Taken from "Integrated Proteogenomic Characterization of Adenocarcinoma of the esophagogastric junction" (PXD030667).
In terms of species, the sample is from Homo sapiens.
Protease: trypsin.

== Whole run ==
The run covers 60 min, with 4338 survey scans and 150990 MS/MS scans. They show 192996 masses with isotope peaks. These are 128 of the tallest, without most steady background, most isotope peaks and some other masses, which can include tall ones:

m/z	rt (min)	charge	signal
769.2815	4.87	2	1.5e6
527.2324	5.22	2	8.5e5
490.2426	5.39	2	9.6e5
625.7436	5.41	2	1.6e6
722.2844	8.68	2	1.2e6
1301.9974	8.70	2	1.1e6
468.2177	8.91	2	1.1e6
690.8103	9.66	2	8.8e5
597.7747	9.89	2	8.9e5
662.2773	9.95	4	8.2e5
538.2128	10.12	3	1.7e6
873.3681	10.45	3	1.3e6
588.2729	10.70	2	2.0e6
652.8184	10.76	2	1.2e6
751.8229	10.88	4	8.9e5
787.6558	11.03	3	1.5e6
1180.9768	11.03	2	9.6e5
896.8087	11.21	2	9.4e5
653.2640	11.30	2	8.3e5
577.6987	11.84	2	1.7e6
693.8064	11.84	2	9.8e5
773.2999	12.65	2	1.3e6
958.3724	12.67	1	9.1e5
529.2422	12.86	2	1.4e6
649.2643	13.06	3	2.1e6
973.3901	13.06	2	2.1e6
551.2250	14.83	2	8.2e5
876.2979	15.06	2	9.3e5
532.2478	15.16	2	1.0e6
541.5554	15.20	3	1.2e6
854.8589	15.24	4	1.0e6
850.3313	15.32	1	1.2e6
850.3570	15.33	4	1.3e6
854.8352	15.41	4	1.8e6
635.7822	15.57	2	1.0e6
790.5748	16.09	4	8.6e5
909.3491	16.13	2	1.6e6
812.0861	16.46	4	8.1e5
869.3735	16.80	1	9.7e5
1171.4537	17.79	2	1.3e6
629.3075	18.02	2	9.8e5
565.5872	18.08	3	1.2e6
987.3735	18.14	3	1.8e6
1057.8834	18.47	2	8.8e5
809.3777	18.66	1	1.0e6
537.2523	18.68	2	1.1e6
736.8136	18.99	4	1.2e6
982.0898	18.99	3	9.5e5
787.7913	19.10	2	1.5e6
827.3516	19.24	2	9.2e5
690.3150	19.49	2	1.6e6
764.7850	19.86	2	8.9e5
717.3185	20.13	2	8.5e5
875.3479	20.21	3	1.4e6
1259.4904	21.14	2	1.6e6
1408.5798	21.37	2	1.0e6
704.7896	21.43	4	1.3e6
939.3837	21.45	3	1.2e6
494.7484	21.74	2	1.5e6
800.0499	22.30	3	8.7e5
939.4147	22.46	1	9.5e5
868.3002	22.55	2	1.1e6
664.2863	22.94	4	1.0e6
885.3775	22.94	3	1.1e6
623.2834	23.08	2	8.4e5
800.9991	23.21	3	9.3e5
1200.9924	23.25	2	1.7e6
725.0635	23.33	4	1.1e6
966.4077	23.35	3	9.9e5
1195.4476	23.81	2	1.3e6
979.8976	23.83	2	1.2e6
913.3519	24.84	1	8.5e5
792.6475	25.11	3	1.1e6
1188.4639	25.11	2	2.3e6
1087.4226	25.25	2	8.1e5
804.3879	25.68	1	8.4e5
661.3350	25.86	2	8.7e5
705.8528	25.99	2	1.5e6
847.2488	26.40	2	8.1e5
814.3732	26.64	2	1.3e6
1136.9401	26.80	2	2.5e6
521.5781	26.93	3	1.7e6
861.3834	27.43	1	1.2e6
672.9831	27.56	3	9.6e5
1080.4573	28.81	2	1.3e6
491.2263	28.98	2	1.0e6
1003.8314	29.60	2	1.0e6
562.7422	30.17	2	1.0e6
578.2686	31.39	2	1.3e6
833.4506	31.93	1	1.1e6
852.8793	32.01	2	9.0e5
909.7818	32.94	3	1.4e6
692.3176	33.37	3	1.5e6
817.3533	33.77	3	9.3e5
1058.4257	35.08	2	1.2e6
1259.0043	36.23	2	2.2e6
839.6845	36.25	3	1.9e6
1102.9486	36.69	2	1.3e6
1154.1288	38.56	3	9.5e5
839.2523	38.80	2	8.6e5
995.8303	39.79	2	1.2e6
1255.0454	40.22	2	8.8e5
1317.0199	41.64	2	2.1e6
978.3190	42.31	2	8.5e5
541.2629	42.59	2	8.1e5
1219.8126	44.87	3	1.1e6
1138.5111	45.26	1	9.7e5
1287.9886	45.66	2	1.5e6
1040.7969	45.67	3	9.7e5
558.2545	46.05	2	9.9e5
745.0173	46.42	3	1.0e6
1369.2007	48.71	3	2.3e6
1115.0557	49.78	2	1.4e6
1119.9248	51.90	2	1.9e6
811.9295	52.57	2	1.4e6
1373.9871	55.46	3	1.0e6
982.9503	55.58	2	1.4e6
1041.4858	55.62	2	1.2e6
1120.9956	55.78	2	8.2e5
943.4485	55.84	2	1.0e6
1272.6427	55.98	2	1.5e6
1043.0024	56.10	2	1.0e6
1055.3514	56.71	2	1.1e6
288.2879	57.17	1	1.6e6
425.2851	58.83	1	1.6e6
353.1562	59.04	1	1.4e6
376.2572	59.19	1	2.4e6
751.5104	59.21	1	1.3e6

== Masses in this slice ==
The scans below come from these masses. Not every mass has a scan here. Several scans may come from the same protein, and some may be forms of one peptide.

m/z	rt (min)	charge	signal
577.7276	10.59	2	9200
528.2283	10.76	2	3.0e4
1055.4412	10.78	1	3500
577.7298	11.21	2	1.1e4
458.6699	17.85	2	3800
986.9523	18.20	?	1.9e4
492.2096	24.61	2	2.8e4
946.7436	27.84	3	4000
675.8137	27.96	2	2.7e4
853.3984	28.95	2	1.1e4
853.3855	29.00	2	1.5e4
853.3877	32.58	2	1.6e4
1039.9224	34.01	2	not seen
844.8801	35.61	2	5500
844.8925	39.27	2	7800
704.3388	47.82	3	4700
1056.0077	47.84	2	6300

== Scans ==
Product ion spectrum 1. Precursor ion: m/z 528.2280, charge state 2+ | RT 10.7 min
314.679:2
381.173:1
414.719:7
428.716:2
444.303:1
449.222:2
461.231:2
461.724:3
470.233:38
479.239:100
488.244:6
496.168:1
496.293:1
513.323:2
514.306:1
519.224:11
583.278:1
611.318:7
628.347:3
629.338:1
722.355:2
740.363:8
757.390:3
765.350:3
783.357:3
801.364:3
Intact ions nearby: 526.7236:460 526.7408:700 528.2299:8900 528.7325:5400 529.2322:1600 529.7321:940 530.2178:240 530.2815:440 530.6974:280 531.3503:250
Annotated peaks:
* 444.30 = y3 +LRR
* 513.32 = y4-H3PO4
* 628.35 = y5-H3PO4
* 314.68 = y5-H3PO4++
* 757.39 = y6-H3PO4
* 414.72 = y7-H3PO4++
* 783.36 = b7-H3PO4
* 479.24 = p-H3PO4++
* 519.22 = p-H2O++
Ranking: {"EAEDS(ph)LRR": 0.99}
Protein: Asparagine--tRNA ligase, cytoplasmic (NARS1, O43776)

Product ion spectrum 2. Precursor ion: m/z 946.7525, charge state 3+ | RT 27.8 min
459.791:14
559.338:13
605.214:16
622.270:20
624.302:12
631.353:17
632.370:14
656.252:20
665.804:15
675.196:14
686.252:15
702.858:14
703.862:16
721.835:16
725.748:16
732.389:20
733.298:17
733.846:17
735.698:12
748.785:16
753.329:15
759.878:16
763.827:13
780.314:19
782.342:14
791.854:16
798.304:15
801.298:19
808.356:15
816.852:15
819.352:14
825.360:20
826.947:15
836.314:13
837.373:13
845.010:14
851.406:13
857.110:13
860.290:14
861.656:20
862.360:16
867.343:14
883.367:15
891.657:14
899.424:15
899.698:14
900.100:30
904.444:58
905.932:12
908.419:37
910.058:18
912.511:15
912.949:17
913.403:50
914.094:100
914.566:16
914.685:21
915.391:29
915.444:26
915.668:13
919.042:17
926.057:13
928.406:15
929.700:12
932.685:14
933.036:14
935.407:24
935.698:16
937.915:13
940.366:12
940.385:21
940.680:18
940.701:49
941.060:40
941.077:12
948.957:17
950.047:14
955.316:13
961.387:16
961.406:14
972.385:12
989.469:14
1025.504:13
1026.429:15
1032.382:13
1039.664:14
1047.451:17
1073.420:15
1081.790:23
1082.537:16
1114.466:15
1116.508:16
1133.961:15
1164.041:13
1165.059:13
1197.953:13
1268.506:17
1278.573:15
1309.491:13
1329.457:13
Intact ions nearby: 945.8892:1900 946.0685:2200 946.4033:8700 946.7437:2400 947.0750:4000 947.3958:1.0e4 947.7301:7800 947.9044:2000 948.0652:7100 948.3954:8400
Annotated peaks:
* 459.79 = y8++
* 559.34 = y10++ +QA
* 631.35 = y12++ +GS
* 732.39 = y14++ +SD
* 904.44 = y17++ +PSC(cam)
* 1082.54 = y20++ +DQL
* 1164.04 = y21++ +Y
* 675.20 = b5
* 914.09 = p-H3PO4+++
* 941.08 = p-NH3+++
Ranking: {"TS(ph)QDYDQLPSC(cam)SDGSQAPARPPKPR": 0.25, "T(ph)SQDYDQLPSC(cam)SDGSQAPARPPKPR": 0.20, "TSQDY(ph)DQLPSC(cam)SDGSQAPARPPKPR": 0.10, "other": 0.45}
Protein: E3 ubiquitin-protein ligase CBL-B (CBLB, Q13191), if the peptide is right

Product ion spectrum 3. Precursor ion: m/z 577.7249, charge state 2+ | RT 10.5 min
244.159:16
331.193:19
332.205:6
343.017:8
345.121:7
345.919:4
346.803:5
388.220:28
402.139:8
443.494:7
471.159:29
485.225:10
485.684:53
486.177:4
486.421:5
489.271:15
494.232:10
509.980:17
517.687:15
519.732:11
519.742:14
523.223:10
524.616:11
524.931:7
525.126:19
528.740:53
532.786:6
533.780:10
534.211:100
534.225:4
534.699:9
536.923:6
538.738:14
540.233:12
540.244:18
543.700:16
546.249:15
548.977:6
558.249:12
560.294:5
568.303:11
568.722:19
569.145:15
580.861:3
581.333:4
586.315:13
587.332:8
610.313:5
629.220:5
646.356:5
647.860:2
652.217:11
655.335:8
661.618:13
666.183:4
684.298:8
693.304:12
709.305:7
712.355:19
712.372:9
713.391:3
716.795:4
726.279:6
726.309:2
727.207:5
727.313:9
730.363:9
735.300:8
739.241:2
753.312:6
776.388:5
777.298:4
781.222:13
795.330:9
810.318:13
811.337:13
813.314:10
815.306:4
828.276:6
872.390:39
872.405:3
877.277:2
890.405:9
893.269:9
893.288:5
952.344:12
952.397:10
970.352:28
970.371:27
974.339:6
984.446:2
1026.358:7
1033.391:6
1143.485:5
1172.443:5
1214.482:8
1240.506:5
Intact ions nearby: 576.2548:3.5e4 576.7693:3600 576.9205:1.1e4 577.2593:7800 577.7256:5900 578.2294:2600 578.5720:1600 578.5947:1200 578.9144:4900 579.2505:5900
Annotated peaks:
* 244.16 = y2 +PK
* 331.19 = y3 +S
* 388.22 = y4 +G
* 489.27 = y5 +T
* 586.32 = y6 +P
* 753.31 = y7 +S(ph)
* 810.32 = y8 +G
* 970.37 = y9 +C(cam)
* 485.68 = y9++
* 534.21 = y10++ +P
* 345.12 = b3 +SPC(cam)
* 402.14 = b4 +G
* 569.15 = b5 +S(ph)
* 666.18 = b6 +P
* 568.30 = y6-H2O
* 655.34 = y7-H3PO4
* 735.30 = y7-H2O
* 712.36 = y8-H3PO4
* 872.39 = y9-H3PO4
* 952.34 = y9-H2O
* 485.23 = y10-H3PO4++
* 471.16 = b5-H3PO4
* 726.28 = b8-H3PO4
* 813.31 = b9-H3PO4
* 893.29 = b9-H2O
* 528.74 = p-H3PO4++
* 568.72 = p-H2O++
Ranking: {"SPC(cam)GS(ph)PTGSPK": 0.99}
Protein: E3 ubiquitin-protein ligase CBL-B (CBLB, Q13191)

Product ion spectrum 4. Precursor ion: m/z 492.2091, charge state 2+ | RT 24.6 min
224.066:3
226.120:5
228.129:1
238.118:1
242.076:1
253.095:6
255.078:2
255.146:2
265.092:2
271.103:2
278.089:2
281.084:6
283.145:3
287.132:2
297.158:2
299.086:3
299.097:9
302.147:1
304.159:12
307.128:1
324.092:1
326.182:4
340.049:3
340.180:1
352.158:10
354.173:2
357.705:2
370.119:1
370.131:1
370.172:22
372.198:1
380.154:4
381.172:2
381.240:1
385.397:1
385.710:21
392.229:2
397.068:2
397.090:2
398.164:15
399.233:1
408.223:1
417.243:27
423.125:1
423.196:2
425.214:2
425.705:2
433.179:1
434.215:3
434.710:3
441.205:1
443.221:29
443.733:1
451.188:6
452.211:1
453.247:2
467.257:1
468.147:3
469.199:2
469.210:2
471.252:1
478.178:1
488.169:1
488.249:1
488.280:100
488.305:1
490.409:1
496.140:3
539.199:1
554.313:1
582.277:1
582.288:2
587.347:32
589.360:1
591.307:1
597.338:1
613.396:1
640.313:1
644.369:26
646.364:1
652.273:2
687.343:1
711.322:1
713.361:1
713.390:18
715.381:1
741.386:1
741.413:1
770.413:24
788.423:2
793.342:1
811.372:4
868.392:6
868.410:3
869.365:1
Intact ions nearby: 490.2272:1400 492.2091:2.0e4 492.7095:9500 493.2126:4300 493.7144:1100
Annotated peaks: none made
Ranking: unknown

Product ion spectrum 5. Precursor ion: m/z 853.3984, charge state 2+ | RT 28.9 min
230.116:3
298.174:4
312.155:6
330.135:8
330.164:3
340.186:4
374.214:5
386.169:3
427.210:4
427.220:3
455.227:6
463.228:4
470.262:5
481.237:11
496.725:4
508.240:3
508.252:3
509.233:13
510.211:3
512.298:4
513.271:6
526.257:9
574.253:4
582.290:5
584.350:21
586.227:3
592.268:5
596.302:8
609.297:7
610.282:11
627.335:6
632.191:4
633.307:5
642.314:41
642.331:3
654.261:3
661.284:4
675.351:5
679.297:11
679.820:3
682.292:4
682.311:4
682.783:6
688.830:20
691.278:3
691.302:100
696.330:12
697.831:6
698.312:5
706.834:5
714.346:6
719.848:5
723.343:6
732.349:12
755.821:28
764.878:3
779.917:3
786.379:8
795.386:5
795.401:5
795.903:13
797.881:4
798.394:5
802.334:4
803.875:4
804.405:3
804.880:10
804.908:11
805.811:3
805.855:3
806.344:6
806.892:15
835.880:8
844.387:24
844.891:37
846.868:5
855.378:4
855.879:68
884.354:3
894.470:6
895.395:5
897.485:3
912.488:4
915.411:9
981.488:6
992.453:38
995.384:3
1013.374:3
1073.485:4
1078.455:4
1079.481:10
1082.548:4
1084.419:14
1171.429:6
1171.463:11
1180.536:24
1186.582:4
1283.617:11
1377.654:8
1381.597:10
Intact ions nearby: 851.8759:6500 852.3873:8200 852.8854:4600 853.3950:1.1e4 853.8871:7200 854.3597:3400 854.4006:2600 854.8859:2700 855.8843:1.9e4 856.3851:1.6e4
Annotated peaks:
* 374.21 = y3 +AQR
* 584.35 = y5 +PL
* 895.40 = y8 +GSS(ph)
* 992.45 = y9 +P
* 496.73 = y9++
* 1079.48 = y10 +S
* 1180.54 = y11 +T
* 688.83 = y13++ +PV
* 732.35 = y14++ +S
* 330.14 = b3 +QNS
* 526.26 = b5 +PV
* 714.35 = b7 +TS
* 894.47 = y9-H3PO4
* 1082.55 = y11-H3PO4
* 679.82 = y13-H2O++
* 723.34 = y14-H2O++
* 508.25 = b5-H2O
* 509.23 = b5-NH3
* 609.30 = b6-H2O
* 610.28 = b6-NH3
* 696.33 = b7-H2O
* 804.41 = p-H3PO4++
* 844.39 = p-H2O++
* 844.89 = p-NH3++
* 298.17 = internal-PVT
Ranking: {"QNSPVTSPGSS(ph)PLAQR": 0.85, "QNSPVTSPGS(ph)SPLAQR": 0.10}
Protein: E3 ubiquitin-protein ligase CBL-B (CBLB, Q13191)

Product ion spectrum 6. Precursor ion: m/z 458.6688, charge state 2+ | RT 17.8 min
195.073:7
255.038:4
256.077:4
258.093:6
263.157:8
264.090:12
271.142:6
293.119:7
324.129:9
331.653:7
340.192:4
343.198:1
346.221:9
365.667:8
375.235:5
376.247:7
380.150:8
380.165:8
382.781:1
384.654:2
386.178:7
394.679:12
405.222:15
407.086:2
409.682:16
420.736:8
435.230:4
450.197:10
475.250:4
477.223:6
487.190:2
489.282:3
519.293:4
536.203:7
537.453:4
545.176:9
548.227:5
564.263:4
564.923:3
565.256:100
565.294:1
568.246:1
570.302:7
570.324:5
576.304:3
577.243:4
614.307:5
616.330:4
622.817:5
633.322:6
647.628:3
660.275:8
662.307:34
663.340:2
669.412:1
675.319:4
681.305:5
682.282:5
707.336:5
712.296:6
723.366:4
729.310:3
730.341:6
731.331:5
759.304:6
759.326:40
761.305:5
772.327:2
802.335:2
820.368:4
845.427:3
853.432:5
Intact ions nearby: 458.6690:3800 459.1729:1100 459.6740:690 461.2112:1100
Annotated peaks:
* 405.22 = y3 +MVR
* 565.26 = y4 +C(cam)
* 662.31 = y5 +P
* 331.65 = y5++
* 255.04 = b2 +SS(ph)
* 548.23 = y4-NH3
* 731.33 = y6-H3PO4
* 545.18 = b5-H3PO4
* 409.68 = p-H3PO4++
Ranking: {"SS(ph)PC(cam)MVR": 0.25, "S(ph)SPC(cam)MVR": 0.05, "other": 0.70}
Protein: E3 ubiquitin-protein ligase CBL-B (CBLB, Q13191), if the peptide is right

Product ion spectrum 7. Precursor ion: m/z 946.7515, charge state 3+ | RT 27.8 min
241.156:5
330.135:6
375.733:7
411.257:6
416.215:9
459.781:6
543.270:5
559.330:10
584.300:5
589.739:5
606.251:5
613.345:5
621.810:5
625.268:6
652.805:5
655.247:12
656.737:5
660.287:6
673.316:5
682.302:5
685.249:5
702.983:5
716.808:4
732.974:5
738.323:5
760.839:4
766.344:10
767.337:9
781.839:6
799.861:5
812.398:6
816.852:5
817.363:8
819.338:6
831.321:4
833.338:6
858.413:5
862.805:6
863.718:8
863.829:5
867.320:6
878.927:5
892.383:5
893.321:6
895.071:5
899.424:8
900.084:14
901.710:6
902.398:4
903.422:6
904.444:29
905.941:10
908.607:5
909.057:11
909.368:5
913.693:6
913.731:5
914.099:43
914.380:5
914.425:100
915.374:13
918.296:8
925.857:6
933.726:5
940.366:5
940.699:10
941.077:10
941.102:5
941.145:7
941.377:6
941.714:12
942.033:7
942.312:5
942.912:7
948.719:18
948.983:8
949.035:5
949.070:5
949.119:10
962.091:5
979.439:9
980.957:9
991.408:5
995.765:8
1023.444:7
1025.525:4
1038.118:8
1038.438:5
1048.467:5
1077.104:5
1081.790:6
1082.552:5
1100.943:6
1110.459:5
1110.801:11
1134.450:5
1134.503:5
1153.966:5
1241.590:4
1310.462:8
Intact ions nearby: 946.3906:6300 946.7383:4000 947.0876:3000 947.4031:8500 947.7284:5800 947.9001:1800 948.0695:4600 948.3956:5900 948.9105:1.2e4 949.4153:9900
Annotated peaks:
* 375.73 = y6++
* 411.26 = y7++ +A
* 459.78 = y8++ +P
* 559.33 = y10++ +QA
* 812.40 = y15++
* 904.44 = y17++ +PS
* 918.30 = b7
* 914.10 = p-H3PO4+++
* 941.08 = p-NH3+++
* 914.43 = p-H3PO4+++ iso1
Ranking: {"T(ph)SQDYDQLPSC(cam)SDGSQAPARPPKPR": 0.30, "TSQDY(ph)DQLPSC(cam)SDGSQAPARPPKPR": 0.25, "TS(ph)QDYDQLPSC(cam)SDGSQAPARPPKPR": 0.25, "other": 0.20}
Protein: E3 ubiquitin-protein ligase CBL-B (CBLB, Q13191), if the peptide is right

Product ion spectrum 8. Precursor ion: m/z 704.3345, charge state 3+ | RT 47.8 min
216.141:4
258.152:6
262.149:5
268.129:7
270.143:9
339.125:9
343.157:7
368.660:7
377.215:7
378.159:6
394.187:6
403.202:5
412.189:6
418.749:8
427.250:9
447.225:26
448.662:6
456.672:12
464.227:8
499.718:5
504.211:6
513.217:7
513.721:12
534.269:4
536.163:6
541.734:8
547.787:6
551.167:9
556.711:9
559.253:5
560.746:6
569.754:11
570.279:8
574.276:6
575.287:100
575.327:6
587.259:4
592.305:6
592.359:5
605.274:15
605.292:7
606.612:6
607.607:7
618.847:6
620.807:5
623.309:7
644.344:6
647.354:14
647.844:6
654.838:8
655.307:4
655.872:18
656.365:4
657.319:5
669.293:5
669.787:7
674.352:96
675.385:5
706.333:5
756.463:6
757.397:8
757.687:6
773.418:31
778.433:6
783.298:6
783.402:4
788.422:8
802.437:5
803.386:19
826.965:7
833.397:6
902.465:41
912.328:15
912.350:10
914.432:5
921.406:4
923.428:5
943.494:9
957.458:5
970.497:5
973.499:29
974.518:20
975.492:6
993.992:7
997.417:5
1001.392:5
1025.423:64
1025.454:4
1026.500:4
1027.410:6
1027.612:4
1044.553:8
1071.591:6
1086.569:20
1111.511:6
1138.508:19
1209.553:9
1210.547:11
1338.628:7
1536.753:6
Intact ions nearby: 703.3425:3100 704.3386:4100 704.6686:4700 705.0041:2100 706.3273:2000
Annotated peaks:
* 262.15 = y2 +SR
* 447.23 = y4 +GQ
* 575.29 = y5 +Q
* 674.35 = y6 +V
* 773.42 = y7 +V
* 902.47 = y8 +E
* 973.50 = y9 +A
* 1086.57 = y10 +L
* 258.15 = b2 +TR
* 783.30 = b6
* 912.35 = b7 +E
* 456.67 = b7++
* 1025.42 = b8 +L
* 513.22 = b8++
* 1138.51 = b9 +L
* 569.75 = b9++
* 1209.55 = b10 +A
* 605.27 = b10++
* 669.79 = b11++ +E
* 657.32 = y6-NH3
* 464.23 = b8-H3PO4++
* 504.21 = b8-H2O++
* 560.75 = b9-H2O++
* 620.81 = b11-H3PO4++
* 427.25 = internal-ELLA
* 1210.55 = b10 iso1
Ranking: {"TRTS(ph)QEELLAEVVQGQSR": 0.60, "TRT(ph)SQEELLAEVVQGQSR": 0.25, "T(ph)RTSQEELLAEVVQGQSR": 0.10}
Protein: Zinc finger CCCH domain-containing protein 14 (ZC3H14, Q6PJT7)

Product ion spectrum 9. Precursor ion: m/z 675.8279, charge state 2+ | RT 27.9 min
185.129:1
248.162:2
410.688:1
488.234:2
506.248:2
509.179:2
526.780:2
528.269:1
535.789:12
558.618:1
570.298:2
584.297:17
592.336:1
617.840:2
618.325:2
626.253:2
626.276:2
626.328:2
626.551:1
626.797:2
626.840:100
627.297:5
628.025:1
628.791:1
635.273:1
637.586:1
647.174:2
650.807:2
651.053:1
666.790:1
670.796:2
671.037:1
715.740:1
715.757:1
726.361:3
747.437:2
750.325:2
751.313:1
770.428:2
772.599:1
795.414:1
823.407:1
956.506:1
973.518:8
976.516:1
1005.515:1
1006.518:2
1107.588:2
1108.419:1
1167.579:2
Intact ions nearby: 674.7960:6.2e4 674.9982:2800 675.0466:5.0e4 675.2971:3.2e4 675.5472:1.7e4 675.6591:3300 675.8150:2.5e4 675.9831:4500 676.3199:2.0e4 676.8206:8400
Annotated peaks:
* 248.16 = y2 +TK
* 506.25 = y4 +EE
* 973.52 = y8
* 535.79 = y9++ +P
* 488.23 = y4-H2O
* 956.51 = y8-NH3
* 526.78 = y9-H2O++
* 570.30 = y10-H3PO4++
* 747.44 = b7-H3PO4
* 1005.52 = b9-H3PO4
* 626.84 = p-H3PO4++
* 1006.52 = b9-H3PO4 iso1
Ranking: {"IS(ph)PPIKEEETK": 0.99}
Protein: Zinc finger CCCH domain-containing protein 14 (ZC3H14, Q6PJT7)

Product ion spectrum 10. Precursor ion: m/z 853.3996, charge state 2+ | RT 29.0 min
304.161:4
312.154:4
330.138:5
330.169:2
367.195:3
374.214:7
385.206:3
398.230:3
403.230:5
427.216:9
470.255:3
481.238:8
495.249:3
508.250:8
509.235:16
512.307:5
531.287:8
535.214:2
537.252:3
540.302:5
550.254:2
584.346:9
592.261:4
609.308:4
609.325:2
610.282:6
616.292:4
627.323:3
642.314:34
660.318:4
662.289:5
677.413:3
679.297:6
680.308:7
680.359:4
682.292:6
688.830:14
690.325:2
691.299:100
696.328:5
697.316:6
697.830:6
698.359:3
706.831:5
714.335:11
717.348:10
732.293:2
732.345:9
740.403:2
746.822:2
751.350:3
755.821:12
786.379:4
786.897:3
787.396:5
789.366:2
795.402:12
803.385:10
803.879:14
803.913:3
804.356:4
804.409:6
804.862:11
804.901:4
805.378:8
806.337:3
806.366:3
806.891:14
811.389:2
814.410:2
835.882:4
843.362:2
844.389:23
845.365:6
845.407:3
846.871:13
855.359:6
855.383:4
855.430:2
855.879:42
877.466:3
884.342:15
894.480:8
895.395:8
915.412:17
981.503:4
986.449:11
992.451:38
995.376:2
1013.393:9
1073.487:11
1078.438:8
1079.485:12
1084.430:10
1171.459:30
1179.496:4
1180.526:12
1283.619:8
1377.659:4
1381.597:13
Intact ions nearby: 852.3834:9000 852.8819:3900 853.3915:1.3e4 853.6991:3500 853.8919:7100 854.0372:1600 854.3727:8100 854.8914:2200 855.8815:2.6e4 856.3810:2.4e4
Same precursor as scan 5 and at about the same time. Shared peaks include scan 5's y3, y5, y8, y9, y10, y11, y13++ and y14++.
Annotated peaks:
* 374.21 = y3 +AQR
* 584.35 = y5 +PL
* 751.35 = y6 +S(ph)
* 895.40 = y8 +GS
* 992.45 = y9 +P
* 1079.49 = y10 +S
* 1180.53 = y11 +T
* 688.83 = y13++ +PV
* 732.35 = y14++ +S
* 789.37 = y15++ +N
* 330.14 = b3 +QNS
* 714.34 = b7
* 811.39 = b8 +P
* 740.40 = y7-H3PO4
* 894.48 = y9-H3PO4
* 981.50 = y10-H3PO4
* 680.31 = y13-NH3++
* 508.25 = b5-H2O
* 509.24 = b5-NH3
* 610.28 = b6-NH3
* 696.33 = b7-H2O
* 697.32 = b7-NH3
* 804.41 = p-H3PO4++
* 844.39 = p-H2O++
* 385.21 = internal-SPVT
Ranking: {"QNSPVTSPGSS(ph)PLAQR": 0.95}
Protein: E3 ubiquitin-protein ligase CBL-B (CBLB, Q13191)

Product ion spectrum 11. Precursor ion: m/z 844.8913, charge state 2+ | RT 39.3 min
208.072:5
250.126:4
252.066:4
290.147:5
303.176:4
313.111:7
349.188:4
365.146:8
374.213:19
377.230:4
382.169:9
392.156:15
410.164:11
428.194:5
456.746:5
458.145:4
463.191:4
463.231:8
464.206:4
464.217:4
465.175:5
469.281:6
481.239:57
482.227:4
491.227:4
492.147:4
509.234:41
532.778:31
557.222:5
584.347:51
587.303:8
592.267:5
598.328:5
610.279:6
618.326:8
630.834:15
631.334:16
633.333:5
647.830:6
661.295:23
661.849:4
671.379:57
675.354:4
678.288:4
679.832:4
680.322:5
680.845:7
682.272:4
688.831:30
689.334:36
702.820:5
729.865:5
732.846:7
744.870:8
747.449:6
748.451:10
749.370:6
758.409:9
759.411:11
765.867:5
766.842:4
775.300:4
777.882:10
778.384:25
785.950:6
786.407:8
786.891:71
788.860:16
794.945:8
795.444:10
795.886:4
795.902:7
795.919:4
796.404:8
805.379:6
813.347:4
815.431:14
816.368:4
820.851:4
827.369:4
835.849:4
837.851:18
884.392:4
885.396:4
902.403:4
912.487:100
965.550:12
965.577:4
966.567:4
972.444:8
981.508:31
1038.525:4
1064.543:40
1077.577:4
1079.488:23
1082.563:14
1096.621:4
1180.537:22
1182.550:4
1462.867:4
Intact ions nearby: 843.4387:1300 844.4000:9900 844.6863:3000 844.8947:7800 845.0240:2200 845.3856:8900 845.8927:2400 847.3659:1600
Against scan 5, the neutral mass is about 17.01 Da lighter. Shared peaks include that scan's y3, y5, y10, y11 and y13++. Shifted by that mass: scan 5's b5 to 509.23.
Annotated peaks:
* 303.18 = y2 +QR
* 374.21 = y3 +A
* 584.35 = y5 +PL
* 671.38 = y6 +S
* 758.41 = y7 +S
* 815.43 = y8 +G
* 912.49 = y9 +P
* 456.75 = y9++
* 1079.49 = y10 +S(ph)
* 1180.54 = y11 +T
* 688.83 = y13++ +PV
* 313.11 = b3 +(pyro)-QNS
* 410.16 = b4 +P
* 509.23 = b5 +V
* 610.28 = b6 +T
* 981.51 = y10-H3PO4
* 1082.56 = y11-H3PO4
* 679.83 = y13-H2O++
* 680.32 = y13-NH3++
* 208.07 = b2-H2O
* 392.16 = b4-H2O
* 491.23 = b5-H2O
* 592.27 = b6-H2O
* 382.17 = a4
* 481.24 = a5
* 795.90 = p-H3PO4++
* 465.18 = internal-PVTS(ph)
* 689.33 = y13++ iso1
* 796.40 = p-H3PO4++ iso1
Ranking: {"(pyro)-QNSPVTS(ph)PGSSPLAQR": 0.99}
Protein: E3 ubiquitin-protein ligase CBL-B (CBLB, Q13191)

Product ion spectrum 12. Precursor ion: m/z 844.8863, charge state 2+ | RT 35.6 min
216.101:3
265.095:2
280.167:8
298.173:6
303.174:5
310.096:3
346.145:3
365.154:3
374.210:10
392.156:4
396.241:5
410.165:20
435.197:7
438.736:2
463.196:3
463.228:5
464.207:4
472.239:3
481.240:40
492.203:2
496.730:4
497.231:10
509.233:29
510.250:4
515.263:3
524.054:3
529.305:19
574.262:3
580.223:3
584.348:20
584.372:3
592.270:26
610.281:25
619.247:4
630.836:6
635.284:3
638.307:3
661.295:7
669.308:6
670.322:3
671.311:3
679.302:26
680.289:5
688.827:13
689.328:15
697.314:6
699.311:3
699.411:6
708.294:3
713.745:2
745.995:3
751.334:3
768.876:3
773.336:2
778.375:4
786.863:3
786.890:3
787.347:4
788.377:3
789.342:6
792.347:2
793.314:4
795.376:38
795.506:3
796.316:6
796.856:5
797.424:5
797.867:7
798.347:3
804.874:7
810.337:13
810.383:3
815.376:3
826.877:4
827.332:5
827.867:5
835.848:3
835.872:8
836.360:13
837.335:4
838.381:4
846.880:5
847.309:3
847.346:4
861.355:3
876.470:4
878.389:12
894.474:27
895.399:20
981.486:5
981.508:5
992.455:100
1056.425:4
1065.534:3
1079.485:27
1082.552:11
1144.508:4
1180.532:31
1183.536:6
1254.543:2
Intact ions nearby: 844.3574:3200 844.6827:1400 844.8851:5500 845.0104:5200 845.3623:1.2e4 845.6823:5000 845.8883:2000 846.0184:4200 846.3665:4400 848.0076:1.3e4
Same precursor as scan 11, but 4 min earlier. A modification may sit on another residue here, which would move the fragments between the two sites. The peaks in common include that scan's b5, b6, y2, y3, y5, y10, y11 and y13++.
Annotated peaks:
* 303.17 = y2 +QR
* 374.21 = y3 +A
* 584.35 = y5 +PL
* 838.38 = y7 +SS(ph)
* 895.40 = y8 +G
* 992.46 = y9 +P
* 496.73 = y9++
* 1079.49 = y10 +S
* 1180.53 = y11 +T
* 688.83 = y13++ +PV
* 410.17 = b4
* 509.23 = b5 +V
* 610.28 = b6 +T
* 697.31 = b7 +S
* 797.42 = y8-H3PO4
* 894.47 = y9-H3PO4
* 981.51 = y10-H3PO4
* 1082.55 = y11-H3PO4
* 392.16 = b4-H2O
* 492.20 = b5-NH3
* 592.27 = b6-H2O
* 679.30 = b7-H2O
* 680.29 = b7-NH3
* 481.24 = a5
* 835.87 = p-H2O++
* 836.36 = p-NH3++
* 280.17 = internal-PVT-H2O
* 298.17 = internal-PVT
* 619.25 = internal-PGSS(ph)PL
* 689.33 = y13++ iso1
Ranking: {"(pyro)-QNSPVTSPGSS(ph)PLAQR": 0.90, "(pyro)-QNSPVTSPGS(ph)SPLAQR": 0.05}
Protein: E3 ubiquitin-protein ligase CBL-B (CBLB, Q13191)

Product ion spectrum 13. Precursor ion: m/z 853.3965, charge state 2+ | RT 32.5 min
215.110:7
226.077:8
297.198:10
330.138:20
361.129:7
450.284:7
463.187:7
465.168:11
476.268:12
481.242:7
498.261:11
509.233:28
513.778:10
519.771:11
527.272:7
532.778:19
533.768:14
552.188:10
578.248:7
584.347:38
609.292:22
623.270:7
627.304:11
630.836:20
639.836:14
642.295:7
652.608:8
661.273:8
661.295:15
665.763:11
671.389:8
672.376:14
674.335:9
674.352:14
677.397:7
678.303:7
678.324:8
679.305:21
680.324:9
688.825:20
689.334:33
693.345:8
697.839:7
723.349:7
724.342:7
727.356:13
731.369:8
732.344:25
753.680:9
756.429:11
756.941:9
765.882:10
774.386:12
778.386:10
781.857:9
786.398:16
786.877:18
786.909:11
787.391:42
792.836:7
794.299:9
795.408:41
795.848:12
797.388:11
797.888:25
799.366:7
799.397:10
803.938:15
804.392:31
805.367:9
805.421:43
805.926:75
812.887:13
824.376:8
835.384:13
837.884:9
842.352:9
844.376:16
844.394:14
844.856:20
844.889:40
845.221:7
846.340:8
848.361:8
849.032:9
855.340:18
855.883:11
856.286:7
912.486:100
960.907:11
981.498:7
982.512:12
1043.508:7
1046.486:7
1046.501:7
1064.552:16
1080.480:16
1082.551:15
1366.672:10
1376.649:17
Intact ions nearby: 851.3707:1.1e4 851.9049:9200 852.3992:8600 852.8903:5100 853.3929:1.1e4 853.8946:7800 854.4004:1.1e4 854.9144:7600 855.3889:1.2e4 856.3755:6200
The same precursor as scan 5, but 4 min later. A modification may sit on another residue here, which would move the fragments between the two sites. The peaks in common include that scan's b3, y5, y13++ and y14++.
Annotated peaks:
* 584.35 = y5
* 912.49 = y9
* 1376.65 = y13
* 688.83 = y13++
* 732.34 = y14++ +S
* 330.14 = b3 +QNS
* 627.30 = b6 +PVT
* 794.30 = b7 +S(ph)
* 981.50 = y10-H3PO4
* 1082.55 = y11-H3PO4
* 639.84 = y13-H3PO4++
* 226.08 = b2-NH3
* 509.23 = b5-NH3
* 609.29 = b6-H2O
* 215.11 = a2
* 844.39 = p-H2O++
* 844.89 = p-NH3++
* 465.17 = internal-PVTS(ph)
Ranking: {"QNSPVTS(ph)PGSSPLAQR": 0.90}
Protein: E3 ubiquitin-protein ligase CBL-B (CBLB, Q13191)

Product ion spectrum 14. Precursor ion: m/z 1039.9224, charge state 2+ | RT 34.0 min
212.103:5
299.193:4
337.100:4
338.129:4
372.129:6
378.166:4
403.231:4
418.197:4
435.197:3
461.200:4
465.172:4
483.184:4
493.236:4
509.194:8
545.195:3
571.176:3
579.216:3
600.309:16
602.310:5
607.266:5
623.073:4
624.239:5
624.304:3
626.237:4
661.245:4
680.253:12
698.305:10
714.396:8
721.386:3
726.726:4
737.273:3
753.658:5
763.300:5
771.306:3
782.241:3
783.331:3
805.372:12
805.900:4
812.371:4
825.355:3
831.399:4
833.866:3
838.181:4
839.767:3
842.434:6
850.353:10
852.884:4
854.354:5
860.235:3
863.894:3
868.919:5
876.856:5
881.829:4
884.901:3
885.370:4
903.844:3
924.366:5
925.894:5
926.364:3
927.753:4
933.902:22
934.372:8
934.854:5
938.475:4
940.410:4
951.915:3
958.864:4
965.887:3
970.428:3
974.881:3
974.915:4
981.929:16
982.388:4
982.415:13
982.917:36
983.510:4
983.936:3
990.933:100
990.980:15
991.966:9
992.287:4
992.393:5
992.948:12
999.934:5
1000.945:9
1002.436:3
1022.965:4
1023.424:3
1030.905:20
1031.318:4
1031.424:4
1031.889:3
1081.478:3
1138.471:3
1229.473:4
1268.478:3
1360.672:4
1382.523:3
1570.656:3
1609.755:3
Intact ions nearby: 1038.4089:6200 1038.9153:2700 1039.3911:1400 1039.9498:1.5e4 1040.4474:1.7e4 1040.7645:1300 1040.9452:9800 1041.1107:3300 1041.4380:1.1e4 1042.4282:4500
Annotated peaks:
* 403.23 = y3 +EVR
* 940.41 = y7
* 1229.47 = y9 +C(cam)E
* 1570.66 = y13
* 854.35 = y14++ +H
* 934.37 = y15++ +C(cam)
* 982.92 = y16++ +P
* 212.10 = b2 +NP
* 372.13 = b3 +C(cam)
* 509.19 = b4 +H
* 680.25 = b6 +NG
* 737.27 = b7 +G
* 850.35 = b8 +L
* 1268.48 = b11 +C(cam)EE
* 600.31 = y5-H3PO4
* 842.43 = y7-H3PO4
* 1609.76 = y14-H3PO4
* 805.37 = y14-H3PO4++
* 933.90 = y16-H3PO4++
* 992.39 = b9-H2O
* 626.24 = b11-NH3++
* 990.93 = p-H3PO4++
* 1030.91 = p-H2O++
* 1031.42 = p-NH3++
Ranking: {"NPC(cam)HNGGLC(cam)EEIS(ph)QEVR": 0.99}
Protein: Lactadherin (MFGE8, Q08431)

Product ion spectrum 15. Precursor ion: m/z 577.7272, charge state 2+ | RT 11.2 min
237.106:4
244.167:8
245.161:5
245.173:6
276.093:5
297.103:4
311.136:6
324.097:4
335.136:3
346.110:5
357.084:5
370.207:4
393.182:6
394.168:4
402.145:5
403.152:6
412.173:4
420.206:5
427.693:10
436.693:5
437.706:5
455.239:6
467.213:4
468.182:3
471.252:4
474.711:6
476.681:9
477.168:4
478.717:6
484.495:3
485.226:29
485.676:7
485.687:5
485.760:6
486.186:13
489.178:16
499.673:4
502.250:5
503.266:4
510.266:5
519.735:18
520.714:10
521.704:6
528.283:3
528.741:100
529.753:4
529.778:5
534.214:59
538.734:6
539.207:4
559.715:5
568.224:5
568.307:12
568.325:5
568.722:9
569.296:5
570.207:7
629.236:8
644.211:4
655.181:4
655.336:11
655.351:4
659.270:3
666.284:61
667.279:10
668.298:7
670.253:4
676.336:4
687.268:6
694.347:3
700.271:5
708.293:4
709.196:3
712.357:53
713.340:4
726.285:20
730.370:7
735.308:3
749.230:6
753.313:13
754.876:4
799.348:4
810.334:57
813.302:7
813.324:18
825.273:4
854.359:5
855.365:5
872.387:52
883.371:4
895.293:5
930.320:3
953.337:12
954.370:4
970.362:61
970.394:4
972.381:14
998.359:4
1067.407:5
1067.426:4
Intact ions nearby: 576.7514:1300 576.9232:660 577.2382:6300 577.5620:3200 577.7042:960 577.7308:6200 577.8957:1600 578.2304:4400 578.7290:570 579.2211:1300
The same precursor as scan 3. A modification may sit on another residue here, which would move the fragments between the two sites. Recurring here: scan 3's b4, y2, y7, y8, y9, y9++ and y10++.
Annotated peaks:
* 244.17 = y2 +PK
* 468.18 = y4 +GS(ph)
* 666.28 = y6 +PT
* 753.31 = y7 +S
* 810.33 = y8 +G
* 970.36 = y9 +C(cam)
* 485.69 = y9++
* 1067.43 = y10 +P
* 534.21 = y10++
* 402.15 = b4
* 489.18 = b5 +S
* 687.27 = b7 +PT
* 370.21 = y4-H3PO4
* 471.25 = y5-H3PO4
* 568.31 = y6-H3PO4
* 655.34 = y7-H3PO4
* 735.31 = y7-H2O
* 712.36 = y8-H3PO4
* 872.39 = y9-H3PO4
* 953.34 = y9-NH3
* 436.69 = y9-H3PO4++
* 476.68 = y9-H2O++
* 477.17 = y9-NH3++
* 485.23 = y10-H3PO4++
* 568.22 = b6-H2O
* 726.29 = b8-H2O
* 813.32 = b9-H3PO4
* 528.74 = p-H3PO4++
* 568.72 = p-H2O++
Ranking: {"SPC(cam)GSPTGS(ph)PK": 0.98}
Protein: E3 ubiquitin-protein ligase CBL-B (CBLB, Q13191)

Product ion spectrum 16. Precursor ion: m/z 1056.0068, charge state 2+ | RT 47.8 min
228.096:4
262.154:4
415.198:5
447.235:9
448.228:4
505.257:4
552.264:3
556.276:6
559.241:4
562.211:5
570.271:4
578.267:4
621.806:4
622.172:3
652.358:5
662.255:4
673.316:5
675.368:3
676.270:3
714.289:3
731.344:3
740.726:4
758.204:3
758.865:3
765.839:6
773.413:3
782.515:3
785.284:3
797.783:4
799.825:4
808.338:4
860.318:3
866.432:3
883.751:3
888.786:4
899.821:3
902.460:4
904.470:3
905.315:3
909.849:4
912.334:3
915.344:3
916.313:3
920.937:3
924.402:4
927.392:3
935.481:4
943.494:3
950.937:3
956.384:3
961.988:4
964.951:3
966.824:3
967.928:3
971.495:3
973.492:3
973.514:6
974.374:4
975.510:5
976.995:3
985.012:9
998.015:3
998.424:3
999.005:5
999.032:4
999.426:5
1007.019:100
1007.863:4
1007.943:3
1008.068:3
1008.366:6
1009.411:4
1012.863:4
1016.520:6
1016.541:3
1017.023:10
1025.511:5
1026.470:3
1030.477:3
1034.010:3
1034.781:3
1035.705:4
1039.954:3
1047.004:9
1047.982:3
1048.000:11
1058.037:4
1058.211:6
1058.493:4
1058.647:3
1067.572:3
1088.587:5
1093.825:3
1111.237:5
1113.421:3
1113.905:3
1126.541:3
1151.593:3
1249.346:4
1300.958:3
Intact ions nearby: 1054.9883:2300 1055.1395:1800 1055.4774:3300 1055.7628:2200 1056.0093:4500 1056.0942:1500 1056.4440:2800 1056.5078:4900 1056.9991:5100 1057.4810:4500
Annotated peaks:
* 262.15 = y2 +SR
* 447.24 = y4 +GQ
* 773.41 = y7 +VVQ
* 902.46 = y8 +E
* 973.51 = y9 +A
* 912.33 = b7
* 556.28 = b5-H3PO4
* 1007.02 = p-H3PO4++
* 1047.00 = p-H2O++
Ranking: {"T(ph)RTSQEELLAEVVQGQSR": 0.40, "TRTS(ph)QEELLAEVVQGQSR": 0.35, "TRT(ph)SQEELLAEVVQGQSR": 0.15}
Protein: Zinc finger CCCH domain-containing protein 14 (ZC3H14, Q6PJT7)

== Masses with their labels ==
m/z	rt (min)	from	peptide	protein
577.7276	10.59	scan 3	SPC(cam)GS(ph)PTGSPK	CBLB
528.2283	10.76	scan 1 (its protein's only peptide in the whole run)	EAEDS(ph)LRR	NARS1 (rests on one peptide)
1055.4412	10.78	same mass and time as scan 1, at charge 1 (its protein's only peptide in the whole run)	EAEDS(ph)LRR	NARS1 (rests on one peptide)
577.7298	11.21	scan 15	SPC(cam)GSPTGS(ph)PK	CBLB
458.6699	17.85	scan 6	SS(ph)PC(cam)MVR (only a guess)	CBLB, if the peptide is right
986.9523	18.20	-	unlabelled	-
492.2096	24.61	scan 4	unlabelled	-
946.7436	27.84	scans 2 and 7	T(ph)SQDYDQLPSC(cam)SDGSQAPARPPKPR (only a guess)	CBLB, if the peptide is right
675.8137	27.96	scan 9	IS(ph)PPIKEEETK	ZC3H14
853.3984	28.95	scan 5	QNSPVTSPGSS(ph)PLAQR (site uncertain)	CBLB
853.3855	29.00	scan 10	QNSPVTSPGSS(ph)PLAQR	CBLB
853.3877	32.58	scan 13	QNSPVTS(ph)PGSSPLAQR	CBLB
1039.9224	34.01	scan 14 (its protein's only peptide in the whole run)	NPC(cam)HNGGLC(cam)EEIS(ph)QEVR	MFGE8 (rests on one peptide)
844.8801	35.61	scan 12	(pyro)-QNSPVTSPGSS(ph)PLAQR (site uncertain)	CBLB
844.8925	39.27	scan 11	(pyro)-QNSPVTS(ph)PGSSPLAQR	CBLB
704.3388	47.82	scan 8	TRTS(ph)QEELLAEVVQGQSR (site uncertain)	ZC3H14
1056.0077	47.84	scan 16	T(ph)RTSQEELLAEVVQGQSR (site uncertain)	ZC3H14

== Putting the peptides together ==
- Scans 3, 5, 10, 11, 12, 13 and 15: 2 peptides of E3 ubiquitin-protein ligase CBL-B (CBLB, Q13191). These scans cover residues 474-489 and 521-531 of its 982 residues. Scans 2, 6 and 7 may belong here too.
- Scans 8, 9 and 16: 2 peptides of Zinc finger CCCH domain-containing protein 14 (ZC3H14, Q6PJT7). These scans cover residues 387-404 and 408-418 of its 736 residues.